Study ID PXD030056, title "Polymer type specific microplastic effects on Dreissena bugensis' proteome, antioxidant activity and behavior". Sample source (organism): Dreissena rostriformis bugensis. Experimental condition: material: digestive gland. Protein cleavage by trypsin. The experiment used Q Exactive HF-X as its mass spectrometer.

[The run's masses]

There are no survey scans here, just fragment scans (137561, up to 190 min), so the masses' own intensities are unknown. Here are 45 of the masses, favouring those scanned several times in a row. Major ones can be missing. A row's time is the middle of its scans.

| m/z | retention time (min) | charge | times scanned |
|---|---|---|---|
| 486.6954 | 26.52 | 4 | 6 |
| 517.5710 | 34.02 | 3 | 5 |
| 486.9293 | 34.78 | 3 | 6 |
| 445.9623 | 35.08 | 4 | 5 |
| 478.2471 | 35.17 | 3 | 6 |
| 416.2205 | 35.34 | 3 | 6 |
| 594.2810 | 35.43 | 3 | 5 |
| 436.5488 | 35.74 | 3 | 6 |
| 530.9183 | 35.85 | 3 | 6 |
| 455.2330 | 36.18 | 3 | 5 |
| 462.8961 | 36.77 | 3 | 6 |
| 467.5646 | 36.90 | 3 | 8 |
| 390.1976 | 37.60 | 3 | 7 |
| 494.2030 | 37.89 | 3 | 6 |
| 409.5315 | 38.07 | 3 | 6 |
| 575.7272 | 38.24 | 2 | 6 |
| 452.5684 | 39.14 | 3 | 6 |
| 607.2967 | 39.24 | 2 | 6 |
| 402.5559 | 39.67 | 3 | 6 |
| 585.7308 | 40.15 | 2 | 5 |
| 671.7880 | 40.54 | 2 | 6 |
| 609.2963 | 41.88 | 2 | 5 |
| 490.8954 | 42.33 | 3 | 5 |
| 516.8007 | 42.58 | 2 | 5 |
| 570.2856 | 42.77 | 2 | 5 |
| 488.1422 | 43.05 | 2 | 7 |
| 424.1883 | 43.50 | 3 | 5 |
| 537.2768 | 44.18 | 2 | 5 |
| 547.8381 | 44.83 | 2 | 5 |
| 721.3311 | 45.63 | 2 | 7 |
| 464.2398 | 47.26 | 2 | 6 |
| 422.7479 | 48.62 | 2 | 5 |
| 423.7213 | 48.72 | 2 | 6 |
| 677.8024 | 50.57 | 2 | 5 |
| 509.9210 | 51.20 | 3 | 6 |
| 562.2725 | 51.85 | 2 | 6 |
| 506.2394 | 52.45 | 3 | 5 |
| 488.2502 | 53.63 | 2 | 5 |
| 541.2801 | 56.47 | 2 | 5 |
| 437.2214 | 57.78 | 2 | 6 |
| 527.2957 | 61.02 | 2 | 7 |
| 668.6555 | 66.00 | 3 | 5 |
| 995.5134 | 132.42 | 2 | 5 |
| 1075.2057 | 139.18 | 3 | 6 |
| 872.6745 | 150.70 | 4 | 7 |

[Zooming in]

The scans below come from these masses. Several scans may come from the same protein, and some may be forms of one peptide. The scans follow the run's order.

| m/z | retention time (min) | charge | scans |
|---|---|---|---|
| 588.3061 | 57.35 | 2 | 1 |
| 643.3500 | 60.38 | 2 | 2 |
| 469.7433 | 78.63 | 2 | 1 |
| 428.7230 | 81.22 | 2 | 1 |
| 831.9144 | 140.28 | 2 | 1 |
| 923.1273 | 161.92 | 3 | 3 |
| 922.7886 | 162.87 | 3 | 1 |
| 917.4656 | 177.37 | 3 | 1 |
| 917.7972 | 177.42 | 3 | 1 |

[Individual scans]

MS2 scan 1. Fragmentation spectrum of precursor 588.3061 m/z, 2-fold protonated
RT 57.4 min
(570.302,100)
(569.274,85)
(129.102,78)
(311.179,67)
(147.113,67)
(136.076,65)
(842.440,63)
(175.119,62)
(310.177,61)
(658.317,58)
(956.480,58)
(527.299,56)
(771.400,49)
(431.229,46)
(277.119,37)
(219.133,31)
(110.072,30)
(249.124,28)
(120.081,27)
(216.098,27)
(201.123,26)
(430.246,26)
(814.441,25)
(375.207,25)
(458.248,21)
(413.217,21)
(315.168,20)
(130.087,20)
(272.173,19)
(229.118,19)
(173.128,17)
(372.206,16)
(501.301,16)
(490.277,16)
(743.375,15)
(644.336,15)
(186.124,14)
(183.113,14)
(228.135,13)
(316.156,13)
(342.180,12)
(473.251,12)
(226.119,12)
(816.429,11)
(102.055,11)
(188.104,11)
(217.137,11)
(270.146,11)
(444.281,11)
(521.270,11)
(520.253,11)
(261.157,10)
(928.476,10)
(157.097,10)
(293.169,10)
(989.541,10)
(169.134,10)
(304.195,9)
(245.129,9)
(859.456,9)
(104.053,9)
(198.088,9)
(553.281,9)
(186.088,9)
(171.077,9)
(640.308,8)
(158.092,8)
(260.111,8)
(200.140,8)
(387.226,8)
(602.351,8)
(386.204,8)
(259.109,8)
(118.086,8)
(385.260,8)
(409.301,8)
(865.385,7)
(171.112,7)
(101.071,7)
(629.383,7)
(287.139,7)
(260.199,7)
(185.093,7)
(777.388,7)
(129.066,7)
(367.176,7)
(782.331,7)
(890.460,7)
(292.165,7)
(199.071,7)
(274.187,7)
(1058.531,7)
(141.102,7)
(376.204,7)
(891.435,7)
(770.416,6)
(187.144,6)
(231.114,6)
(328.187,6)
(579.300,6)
Annotated peaks: nothing assigned
Proposed peptide: no reliable match

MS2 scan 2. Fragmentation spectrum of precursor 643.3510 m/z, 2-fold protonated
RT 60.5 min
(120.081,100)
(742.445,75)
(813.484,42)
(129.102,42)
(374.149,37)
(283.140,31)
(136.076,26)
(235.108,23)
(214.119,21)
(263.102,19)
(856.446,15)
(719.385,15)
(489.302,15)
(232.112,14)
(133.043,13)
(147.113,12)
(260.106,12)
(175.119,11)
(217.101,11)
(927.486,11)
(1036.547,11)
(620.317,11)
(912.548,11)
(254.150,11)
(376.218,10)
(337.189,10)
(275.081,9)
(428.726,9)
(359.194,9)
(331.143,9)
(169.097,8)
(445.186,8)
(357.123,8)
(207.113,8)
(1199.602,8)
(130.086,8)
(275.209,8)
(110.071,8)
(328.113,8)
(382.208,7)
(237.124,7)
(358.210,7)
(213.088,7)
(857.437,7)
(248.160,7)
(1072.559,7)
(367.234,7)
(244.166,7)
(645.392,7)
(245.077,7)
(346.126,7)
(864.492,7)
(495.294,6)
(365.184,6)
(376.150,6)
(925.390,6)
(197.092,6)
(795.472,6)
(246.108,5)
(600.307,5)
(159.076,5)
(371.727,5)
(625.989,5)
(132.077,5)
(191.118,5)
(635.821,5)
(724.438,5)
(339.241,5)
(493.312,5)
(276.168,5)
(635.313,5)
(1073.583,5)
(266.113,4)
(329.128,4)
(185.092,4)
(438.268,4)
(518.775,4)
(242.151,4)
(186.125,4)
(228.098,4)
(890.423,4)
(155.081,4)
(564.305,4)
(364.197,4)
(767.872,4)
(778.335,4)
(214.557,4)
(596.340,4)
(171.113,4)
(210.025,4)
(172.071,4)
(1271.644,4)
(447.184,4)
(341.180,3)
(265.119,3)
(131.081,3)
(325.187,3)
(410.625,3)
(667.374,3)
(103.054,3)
Annotated peaks: 147.113 -> y1+ +K | 248.160 -> y2+ +T | 376.218 -> y3+ +Q | 489.302 -> y4+ +I | 645.392 -> y6+ +GV | 742.445 -> y7+ +P | 371.727 -> y7++ | 813.484 -> y8+ +A | 912.548 -> y9+ +V | 214.119 -> b2+ +VN | 374.149 -> b3+ +C(cam) | 129.102 -> y1-H2O+ | 130.086 -> y1-NH3+ | 358.210 -> y3-H2O+ | 359.194 -> y3-NH3+ | 724.438 -> y7-H2O+ | 795.472 -> y8-H2O+ | 197.092 -> b2-NH3+ | 357.123 -> b3-NH3+ | 186.125 -> a2+ | 254.150 -> int PGV | 325.187 -> int VAPG | 331.143 -> int C(cam)VA | 367.234 -> int PGVI | 445.186 -> int NC(cam)VA | 495.294 -> int PGVIQ | 596.340 -> int PGVIQT | 133.043 -> imm(C(cam))
Proposed peptide: VNC(cam)VAPGVIQTK 0.99
Protein: Dehydrogenase/reductase SDR family member 4 (DPMN_171390, A0A9D4E0C3, Dreissena polymorpha)

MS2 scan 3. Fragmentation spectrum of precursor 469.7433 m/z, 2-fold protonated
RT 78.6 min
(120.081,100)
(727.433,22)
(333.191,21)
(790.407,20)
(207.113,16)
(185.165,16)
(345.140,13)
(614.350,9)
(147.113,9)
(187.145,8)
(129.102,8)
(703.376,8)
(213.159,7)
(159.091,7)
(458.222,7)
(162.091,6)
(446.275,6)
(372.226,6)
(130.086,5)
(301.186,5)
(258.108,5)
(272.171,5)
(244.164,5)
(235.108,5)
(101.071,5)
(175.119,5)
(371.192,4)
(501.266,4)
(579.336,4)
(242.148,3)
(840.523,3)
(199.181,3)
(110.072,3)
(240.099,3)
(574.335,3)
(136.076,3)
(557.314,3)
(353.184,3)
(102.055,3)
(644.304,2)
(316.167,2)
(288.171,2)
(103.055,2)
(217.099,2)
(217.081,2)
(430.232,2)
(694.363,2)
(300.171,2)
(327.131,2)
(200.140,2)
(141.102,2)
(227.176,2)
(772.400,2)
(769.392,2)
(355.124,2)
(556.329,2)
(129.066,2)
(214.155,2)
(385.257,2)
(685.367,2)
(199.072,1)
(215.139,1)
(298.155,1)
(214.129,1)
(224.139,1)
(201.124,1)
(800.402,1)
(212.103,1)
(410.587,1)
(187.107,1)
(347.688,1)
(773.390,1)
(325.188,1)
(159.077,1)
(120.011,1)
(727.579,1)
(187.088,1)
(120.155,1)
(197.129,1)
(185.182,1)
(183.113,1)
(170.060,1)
Annotated peaks: 147.113 -> y1+ +K | 333.191 -> y2+ +W | 446.275 -> y3+ +L | 574.335 -> y4+ +Q | 703.376 -> y5+ +E | 790.407 -> y6+ +S | 235.108 -> b2+ +FS | 129.102 -> y1-H2O+ | 130.086 -> y1-NH3+ | 316.167 -> y2-NH3+ | 685.367 -> y5-H2O+ | 772.400 -> y6-H2O+ | 217.099 -> b2-H2O+ | 207.113 -> a2+ | 199.072 -> int SE-H2O | 214.155 -> int QL-CO | 217.081 -> int SE | 240.099 -> int EQ-H2O | 242.148 -> int QL | 258.108 -> int EQ | 300.171 -> int LW | 327.131 -> int SEQ-H2O | 345.140 -> int SEQ | 353.184 -> int EQL-H2O | 371.192 -> int EQL | 458.222 -> int SEQL | 101.071 -> imm(Q) | 102.055 -> imm(E) | 120.081 -> imm(F) | 159.091 -> imm(W)
Proposed peptide: FSEQLWK picked at isotope +1 0.99
Protein: Dehydrogenase/reductase SDR family member 4 (DPMN_171390, A0A9D4E0C3, Dreissena polymorpha)

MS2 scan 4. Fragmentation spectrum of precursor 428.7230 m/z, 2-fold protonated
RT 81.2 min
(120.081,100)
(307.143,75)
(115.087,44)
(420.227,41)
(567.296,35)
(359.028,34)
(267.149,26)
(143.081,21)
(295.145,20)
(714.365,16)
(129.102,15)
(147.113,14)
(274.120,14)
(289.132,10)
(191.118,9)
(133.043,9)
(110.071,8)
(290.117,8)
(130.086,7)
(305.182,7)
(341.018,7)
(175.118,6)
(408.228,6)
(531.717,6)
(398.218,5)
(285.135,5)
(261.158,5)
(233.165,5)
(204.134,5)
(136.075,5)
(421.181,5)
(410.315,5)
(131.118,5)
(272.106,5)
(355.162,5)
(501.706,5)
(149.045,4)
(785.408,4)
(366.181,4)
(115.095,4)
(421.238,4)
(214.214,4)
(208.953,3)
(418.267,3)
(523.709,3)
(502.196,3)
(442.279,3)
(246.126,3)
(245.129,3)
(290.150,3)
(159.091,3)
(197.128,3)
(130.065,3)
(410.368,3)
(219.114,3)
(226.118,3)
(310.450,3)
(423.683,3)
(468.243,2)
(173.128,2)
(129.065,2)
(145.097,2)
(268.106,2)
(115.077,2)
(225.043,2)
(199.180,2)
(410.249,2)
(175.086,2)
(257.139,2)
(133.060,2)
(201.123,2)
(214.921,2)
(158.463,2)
Annotated peaks: 147.113 -> y1+ +K | 307.143 -> y2+ +C(cam) | 420.227 -> y3+ +L | 567.296 -> y4+ +F | 714.365 -> y5+ +F | 785.408 -> y6+ +A | 143.081 -> b2+ +AA | 290.150 -> b3+ +F | 129.102 -> y1-H2O+ | 130.086 -> y1-NH3+ | 289.132 -> y2-H2O+ | 290.117 -> y2-NH3+ | 115.087 -> a2+ | 191.118 -> int AF-CO | 219.114 -> int AF | 233.165 -> int FL-CO | 246.126 -> int LC(cam)-CO | 261.158 -> int FL | 267.149 -> int FF-CO | 274.120 -> int LC(cam) | 295.145 -> int FF | 366.181 -> int AFF | 408.228 -> int FFL | 120.081 -> imm(F) | 133.043 -> imm(C(cam))
Proposed peptide: AAFFLC(cam)K 0.99
Protein: Dehydrogenase/reductase SDR family member 4 (DPMN_171390, A0A9D4E0C3, Dreissena polymorpha)

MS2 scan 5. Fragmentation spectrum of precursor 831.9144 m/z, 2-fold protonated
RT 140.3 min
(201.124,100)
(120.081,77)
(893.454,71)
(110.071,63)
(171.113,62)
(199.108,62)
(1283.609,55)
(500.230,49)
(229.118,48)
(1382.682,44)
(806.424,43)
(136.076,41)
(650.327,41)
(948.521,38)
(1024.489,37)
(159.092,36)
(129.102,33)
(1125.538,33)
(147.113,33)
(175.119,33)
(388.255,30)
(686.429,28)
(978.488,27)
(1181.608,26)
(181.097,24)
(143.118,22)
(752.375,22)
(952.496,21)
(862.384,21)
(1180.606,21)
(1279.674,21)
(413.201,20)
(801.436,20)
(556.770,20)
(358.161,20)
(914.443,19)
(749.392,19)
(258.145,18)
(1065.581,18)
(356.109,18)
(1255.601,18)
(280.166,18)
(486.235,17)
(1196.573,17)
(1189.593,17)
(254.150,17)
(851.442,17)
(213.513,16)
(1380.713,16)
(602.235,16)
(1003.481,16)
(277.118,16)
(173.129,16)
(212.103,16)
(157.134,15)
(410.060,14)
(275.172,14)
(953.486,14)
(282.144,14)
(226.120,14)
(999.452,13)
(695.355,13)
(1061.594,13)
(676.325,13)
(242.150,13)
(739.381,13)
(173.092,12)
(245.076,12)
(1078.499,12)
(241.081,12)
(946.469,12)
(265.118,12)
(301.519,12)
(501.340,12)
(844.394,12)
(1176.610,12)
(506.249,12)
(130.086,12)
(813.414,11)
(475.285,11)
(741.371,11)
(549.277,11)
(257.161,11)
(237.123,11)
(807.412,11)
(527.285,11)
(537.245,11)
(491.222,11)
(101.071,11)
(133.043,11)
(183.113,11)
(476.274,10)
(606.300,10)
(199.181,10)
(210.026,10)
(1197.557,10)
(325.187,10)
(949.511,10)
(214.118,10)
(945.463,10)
Annotated peaks: 147.113 -> y1+ +K | 275.172 -> y2+ +Q | 388.255 -> y3+ +L | 501.340 -> y4+ +I | 686.429 -> y6+ +GQ | 801.436 -> y7+ +D | 948.521 -> y8+ +F | 1061.594 -> y9+ +L | 1176.610 -> y10+ +D | 229.118 -> b2+ +DI | 358.161 -> b3+ +E | 602.235 -> b5+ +ED | 862.384 -> b7+ +LF | 129.102 -> y1-H2O+ | 130.086 -> y1-NH3+ | 257.161 -> y2-H2O+ | 258.145 -> y2-NH3+ | 201.124 -> a2+ | 101.071 -> imm(Q) | 120.081 -> imm(F)
Proposed peptide: DIEEDLFDGQILQK 0.99
Protein: Calponin-homology (CH) domain-containing protein (DPMN_042204, A0A9D4HWR1, Dreissena polymorpha)

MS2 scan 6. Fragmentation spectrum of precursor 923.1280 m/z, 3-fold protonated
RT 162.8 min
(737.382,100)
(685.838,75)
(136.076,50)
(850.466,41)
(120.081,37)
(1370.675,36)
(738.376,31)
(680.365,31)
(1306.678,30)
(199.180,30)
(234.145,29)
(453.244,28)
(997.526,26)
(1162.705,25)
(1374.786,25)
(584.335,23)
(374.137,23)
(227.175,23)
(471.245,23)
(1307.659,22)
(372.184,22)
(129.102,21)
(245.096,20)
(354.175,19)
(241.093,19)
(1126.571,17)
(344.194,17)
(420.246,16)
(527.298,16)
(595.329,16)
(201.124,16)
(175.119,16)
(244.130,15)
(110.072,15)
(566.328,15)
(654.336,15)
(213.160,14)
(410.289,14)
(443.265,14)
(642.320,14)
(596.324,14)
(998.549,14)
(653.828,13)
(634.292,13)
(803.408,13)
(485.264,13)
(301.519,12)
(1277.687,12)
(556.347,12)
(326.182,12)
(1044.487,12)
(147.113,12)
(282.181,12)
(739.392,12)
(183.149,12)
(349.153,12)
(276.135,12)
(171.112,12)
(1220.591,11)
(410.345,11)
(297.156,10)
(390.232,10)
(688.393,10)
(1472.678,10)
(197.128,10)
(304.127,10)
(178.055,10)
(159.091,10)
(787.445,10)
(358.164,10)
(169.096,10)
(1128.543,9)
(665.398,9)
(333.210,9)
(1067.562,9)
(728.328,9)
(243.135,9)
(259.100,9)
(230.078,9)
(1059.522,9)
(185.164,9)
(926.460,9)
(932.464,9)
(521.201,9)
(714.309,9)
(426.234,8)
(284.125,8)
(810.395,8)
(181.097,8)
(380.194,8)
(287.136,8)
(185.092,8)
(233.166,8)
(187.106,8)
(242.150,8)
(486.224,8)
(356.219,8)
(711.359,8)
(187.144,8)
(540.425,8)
Annotated peaks: 147.113 -> y1+ +K | 234.145 -> y2+ +S | 333.210 -> y3+ +V | 420.246 -> y4+ +S | 680.365 -> y6+ +PY | 737.382 -> y7+ +G | 850.466 -> y8+ +L | 997.526 -> y9+ +F | 1126.571 -> y10+ +E | 1370.675 -> y12+ +PM(ox) | 685.838 -> y12++ | 259.100 -> b4+ | 372.184 -> b5+ +I | 584.335 -> b7+ +VL | 129.102 -> y1-H2O+ | 241.093 -> b4-H2O+ | 354.175 -> b5-H2O+ | 453.244 -> b6-H2O+ | 566.328 -> b7-H2O+ | 665.398 -> b8-H2O+ | 344.194 -> a5+ | 556.347 -> a7+ | 276.135 -> int FAG | 374.137 -> int PM(ox)E | 634.292 -> int PM(ox)EFL | 120.081 -> imm(F) | 136.076 -> imm(Y)
Proposed peptide: GGGSIVLVSSFAGYTPM(ox)EFLGPYSVSK picked at isotope +1 0.85; or GGGSIVLVSSFAGYTP(ox)MEFLGPYSVSK picked at isotope +1 0.10
Too few site-determining ions to place the modification firmly.
Protein: Dehydrogenase/reductase SDR family member 4 (DPMN_171390, A0A9D4E0C3, Dreissena polymorpha)

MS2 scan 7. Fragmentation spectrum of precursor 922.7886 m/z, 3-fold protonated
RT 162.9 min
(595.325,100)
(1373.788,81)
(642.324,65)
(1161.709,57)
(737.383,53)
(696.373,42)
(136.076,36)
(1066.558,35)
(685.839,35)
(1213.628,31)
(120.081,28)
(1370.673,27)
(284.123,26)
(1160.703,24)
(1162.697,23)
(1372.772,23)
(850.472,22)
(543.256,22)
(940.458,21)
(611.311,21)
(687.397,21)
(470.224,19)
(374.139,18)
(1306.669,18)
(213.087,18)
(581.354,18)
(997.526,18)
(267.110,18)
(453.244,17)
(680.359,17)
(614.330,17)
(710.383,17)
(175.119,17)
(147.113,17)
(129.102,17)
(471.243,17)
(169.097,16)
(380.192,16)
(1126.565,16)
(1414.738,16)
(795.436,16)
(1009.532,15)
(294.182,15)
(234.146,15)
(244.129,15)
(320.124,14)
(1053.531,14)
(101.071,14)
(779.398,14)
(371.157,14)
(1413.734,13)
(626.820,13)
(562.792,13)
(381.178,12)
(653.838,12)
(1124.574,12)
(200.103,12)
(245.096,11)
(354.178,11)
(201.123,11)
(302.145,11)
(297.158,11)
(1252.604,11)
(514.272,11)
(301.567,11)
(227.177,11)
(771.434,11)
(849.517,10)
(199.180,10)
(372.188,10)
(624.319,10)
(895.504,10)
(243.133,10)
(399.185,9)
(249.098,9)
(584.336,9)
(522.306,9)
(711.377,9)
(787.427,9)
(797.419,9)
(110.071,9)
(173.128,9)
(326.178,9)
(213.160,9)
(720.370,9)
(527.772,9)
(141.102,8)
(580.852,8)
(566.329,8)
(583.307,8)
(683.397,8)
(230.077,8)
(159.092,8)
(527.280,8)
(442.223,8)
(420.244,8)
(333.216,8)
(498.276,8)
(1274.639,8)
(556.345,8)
Annotated peaks: 147.113 -> y1+ +K | 234.146 -> y2+ +S | 333.216 -> y3+ +V | 420.244 -> y4+ +S | 583.307 -> y5+ +Y | 680.359 -> y6+ +P | 737.383 -> y7+ +G | 850.472 -> y8+ +L | 997.526 -> y9+ +F | 1126.565 -> y10+ +E | 1370.673 -> y12+ +PM(ox) | 685.839 -> y12++ | 372.188 -> b5+ | 584.336 -> b7+ +VL | 683.397 -> b8+ +V | 129.102 -> y1-H2O+ | 720.370 -> y7-NH3+ | 1306.669 -> y12-CH4SO+ | 653.838 -> y12-CH4SO++ | 354.178 -> b5-H2O+ | 453.244 -> b6-H2O+ | 566.329 -> b7-H2O+ | 556.345 -> a7+ | 374.139 -> int PM(ox)E | 120.081 -> imm(F) | 136.076 -> imm(Y)
Proposed peptide: GGGSIVLVSSFAGYTPM(ox)EFLGPYSVSK 0.90
Protein: Dehydrogenase/reductase SDR family member 4 (DPMN_171390, A0A9D4E0C3, Dreissena polymorpha)
Probable second peptide in the scan: EHLYVPGSGLAQVSLFGDVVTPGFFK/3 at m/z 922.15, with 267.110 -> b2+ | 294.182 -> y2+ | 380.192 -> b3+ | 543.256 -> b4+ | 595.325 -> y5+ | 642.324 -> b5+ | 696.373 -> y6+ | 795.436 -> y7+ | 940.458 -> b9+ | 1009.532 -> y9+ | 1053.531 -> b10+ | 1066.558 -> y10+ | 1124.574 -> b11+ | 1213.628 -> y11+ | 1413.734 -> y13+

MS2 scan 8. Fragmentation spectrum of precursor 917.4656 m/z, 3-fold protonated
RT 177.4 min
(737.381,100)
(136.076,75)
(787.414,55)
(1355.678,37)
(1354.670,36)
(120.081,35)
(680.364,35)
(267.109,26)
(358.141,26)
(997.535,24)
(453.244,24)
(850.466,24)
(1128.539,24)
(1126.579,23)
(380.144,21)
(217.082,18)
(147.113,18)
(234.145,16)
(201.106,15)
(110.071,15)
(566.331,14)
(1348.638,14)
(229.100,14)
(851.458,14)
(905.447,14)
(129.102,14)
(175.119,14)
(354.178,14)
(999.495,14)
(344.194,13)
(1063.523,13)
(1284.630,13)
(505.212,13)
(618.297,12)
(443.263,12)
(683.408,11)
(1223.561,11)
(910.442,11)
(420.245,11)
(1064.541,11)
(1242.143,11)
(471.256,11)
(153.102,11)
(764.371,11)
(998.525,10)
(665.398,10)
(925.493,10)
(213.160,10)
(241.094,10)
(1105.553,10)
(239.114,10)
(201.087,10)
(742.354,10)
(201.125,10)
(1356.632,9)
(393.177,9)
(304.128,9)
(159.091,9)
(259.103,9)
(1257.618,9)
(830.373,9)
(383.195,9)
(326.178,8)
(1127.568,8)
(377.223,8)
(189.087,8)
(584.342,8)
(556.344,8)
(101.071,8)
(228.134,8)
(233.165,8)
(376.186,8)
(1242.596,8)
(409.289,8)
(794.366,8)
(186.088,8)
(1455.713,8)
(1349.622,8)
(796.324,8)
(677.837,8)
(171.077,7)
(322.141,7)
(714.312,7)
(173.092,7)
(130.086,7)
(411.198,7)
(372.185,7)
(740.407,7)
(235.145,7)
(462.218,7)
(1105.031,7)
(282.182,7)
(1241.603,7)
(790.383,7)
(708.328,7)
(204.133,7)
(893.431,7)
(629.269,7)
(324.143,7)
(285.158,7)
Against scan 7, the neutral mass is about 15.97 Da lighter. Shared peaks include that scan's y1+, y2+, y4+, y6+, y7+, y8+, y9+ and y10+.
Annotated peaks: 147.113 -> y1+ +K | 234.145 -> y2+ +S | 420.245 -> y4+ +SV | 680.364 -> y6+ +PY | 737.381 -> y7+ +G | 850.466 -> y8+ +L | 997.535 -> y9+ +F | 1126.579 -> y10+ +E | 1257.618 -> y11+ +M | 1354.670 -> y12+ +P | 677.837 -> y12++ | 1455.713 -> y13+ +T | 259.103 -> b4+ | 372.185 -> b5+ +I | 471.256 -> b6+ +V | 584.342 -> b7+ +L | 683.408 -> b8+ +V | 129.102 -> y1-H2O+ | 130.086 -> y1-NH3+ | 241.094 -> b4-H2O+ | 354.178 -> b5-H2O+ | 453.244 -> b6-H2O+ | 566.331 -> b7-H2O+ | 665.398 -> b8-H2O+ | 344.194 -> a5+ | 443.263 -> a6+ | 556.344 -> a7+ | 304.128 -> int SSF-H2O | 322.141 -> int SSF | 358.141 -> int PME | 393.177 -> int SSFA | 505.212 -> int PMEF | 618.297 -> int PMEFL | 120.081 -> imm(F) | 136.076 -> imm(Y) | 1355.678 -> y12+ iso1
Proposed peptide: GGGSIVLVSSFAGYTPMEFLGPYSVSK 0.99
Protein: Dehydrogenase/reductase SDR family member 4 (DPMN_171390, A0A9D4E0C3, Dreissena polymorpha)

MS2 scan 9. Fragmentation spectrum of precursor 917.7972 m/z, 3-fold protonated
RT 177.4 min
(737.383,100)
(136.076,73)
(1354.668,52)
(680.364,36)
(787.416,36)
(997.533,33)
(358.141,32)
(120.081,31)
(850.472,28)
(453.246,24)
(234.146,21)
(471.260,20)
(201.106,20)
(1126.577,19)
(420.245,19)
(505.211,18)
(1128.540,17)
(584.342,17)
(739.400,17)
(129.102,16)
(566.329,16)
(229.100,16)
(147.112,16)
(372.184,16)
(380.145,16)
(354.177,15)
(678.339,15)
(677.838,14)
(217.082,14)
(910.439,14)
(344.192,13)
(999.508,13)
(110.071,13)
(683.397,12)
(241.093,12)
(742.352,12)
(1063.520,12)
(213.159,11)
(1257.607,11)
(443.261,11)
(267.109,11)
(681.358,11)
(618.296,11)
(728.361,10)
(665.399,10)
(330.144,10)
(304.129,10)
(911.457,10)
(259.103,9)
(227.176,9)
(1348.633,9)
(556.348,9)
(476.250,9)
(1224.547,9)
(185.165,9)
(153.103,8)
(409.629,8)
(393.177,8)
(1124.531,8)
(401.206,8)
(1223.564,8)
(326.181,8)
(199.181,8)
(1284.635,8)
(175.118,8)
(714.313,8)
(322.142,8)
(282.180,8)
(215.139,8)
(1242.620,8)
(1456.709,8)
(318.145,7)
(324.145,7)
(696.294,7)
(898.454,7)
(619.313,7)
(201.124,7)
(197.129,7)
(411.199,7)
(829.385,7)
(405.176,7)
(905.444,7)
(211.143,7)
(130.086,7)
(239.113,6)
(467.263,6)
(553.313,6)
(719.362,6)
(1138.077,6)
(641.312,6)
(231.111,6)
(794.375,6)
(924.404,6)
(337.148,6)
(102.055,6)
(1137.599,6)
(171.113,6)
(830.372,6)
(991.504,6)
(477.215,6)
Annotated peaks: 147.112 -> y1+ +K | 234.146 -> y2+ +S | 420.245 -> y4+ +SV | 680.364 -> y6+ +PY | 737.383 -> y7+ +G | 850.472 -> y8+ +L | 997.533 -> y9+ +F | 1126.577 -> y10+ +E | 1257.607 -> y11+ +M | 1354.668 -> y12+ +P | 677.838 -> y12++ | 728.361 -> y13++ +T | 898.454 -> y26+++ | 259.103 -> b4+ | 372.184 -> b5+ +I | 471.260 -> b6+ +V | 584.342 -> b7+ +L | 129.102 -> y1-H2O+ | 130.086 -> y1-NH3+ | 719.362 -> y7-H2O+ | 241.093 -> b4-H2O+ | 354.177 -> b5-H2O+ | 453.246 -> b6-H2O+ | 566.329 -> b7-H2O+ | 665.399 -> b8-H2O+ | 344.192 -> a5+ | 443.261 -> a6+ | 556.348 -> a7+ | 911.457 -> prec-H2O+++ | 171.113 -> int LG | 185.165 -> int IV-CO | 201.106 -> int PM-CO | 201.124 -> int SI | 213.159 -> int IV | 229.100 -> int PM | 304.129 -> int SSF-H2O | 318.145 -> int GPY | 322.142 -> int SSF | 358.141 -> int PME | 393.177 -> int SSFA | 405.176 -> int GPYS | 505.211 -> int PMEF | 618.296 -> int PMEFL | 102.055 -> imm(E) | 120.081 -> imm(F) | 136.076 -> imm(Y) | 678.339 -> y12++ iso1
Proposed peptide: GGGSIVLVSSFAGYTPMEFLGPYSVSK picked at isotope +1 0.99
Protein: Dehydrogenase/reductase SDR family member 4 (DPMN_171390, A0A9D4E0C3, Dreissena polymorpha)

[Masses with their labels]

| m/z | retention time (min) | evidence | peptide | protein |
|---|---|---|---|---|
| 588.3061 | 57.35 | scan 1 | unlabelled | - |
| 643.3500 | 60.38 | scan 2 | VNC(cam)VAPGVIQTK | Dehydrogenase/reductase SDR family member 4 (A0A9D4E0C3) |
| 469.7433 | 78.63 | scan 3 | FSEQLWK picked at isotope +1 | Dehydrogenase/reductase SDR family member 4 (A0A9D4E0C3) |
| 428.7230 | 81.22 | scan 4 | AAFFLC(cam)K | Dehydrogenase/reductase SDR family member 4 (A0A9D4E0C3) |
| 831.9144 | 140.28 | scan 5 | DIEEDLFDGQILQK | Calponin-homology (CH) domain-containing protein (A0A9D4HWR1) |
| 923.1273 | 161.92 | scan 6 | GGGSIVLVSSFAGYTPM(ox)EFLGPYSVSK picked at isotope +1 (site uncertain) | Dehydrogenase/reductase SDR family member 4 (A0A9D4E0C3) |
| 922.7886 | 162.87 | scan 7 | GGGSIVLVSSFAGYTPM(ox)EFLGPYSVSK | Dehydrogenase/reductase SDR family member 4 (A0A9D4E0C3) |
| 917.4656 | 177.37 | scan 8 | GGGSIVLVSSFAGYTPMEFLGPYSVSK | Dehydrogenase/reductase SDR family member 4 (A0A9D4E0C3) |
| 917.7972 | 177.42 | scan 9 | GGGSIVLVSSFAGYTPMEFLGPYSVSK picked at isotope +1 | Dehydrogenase/reductase SDR family member 4 (A0A9D4E0C3) |

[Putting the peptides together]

- Scans 2, 3, 4, 6, 7, 8 and 9: 4 peptides of Dehydrogenase/reductase SDR family member 4 (DPMN_171390, A0A9D4E0C3, Dreissena polymorpha). These scans cover residues 145-151, 161-187 and 208-226 of its 279 residues.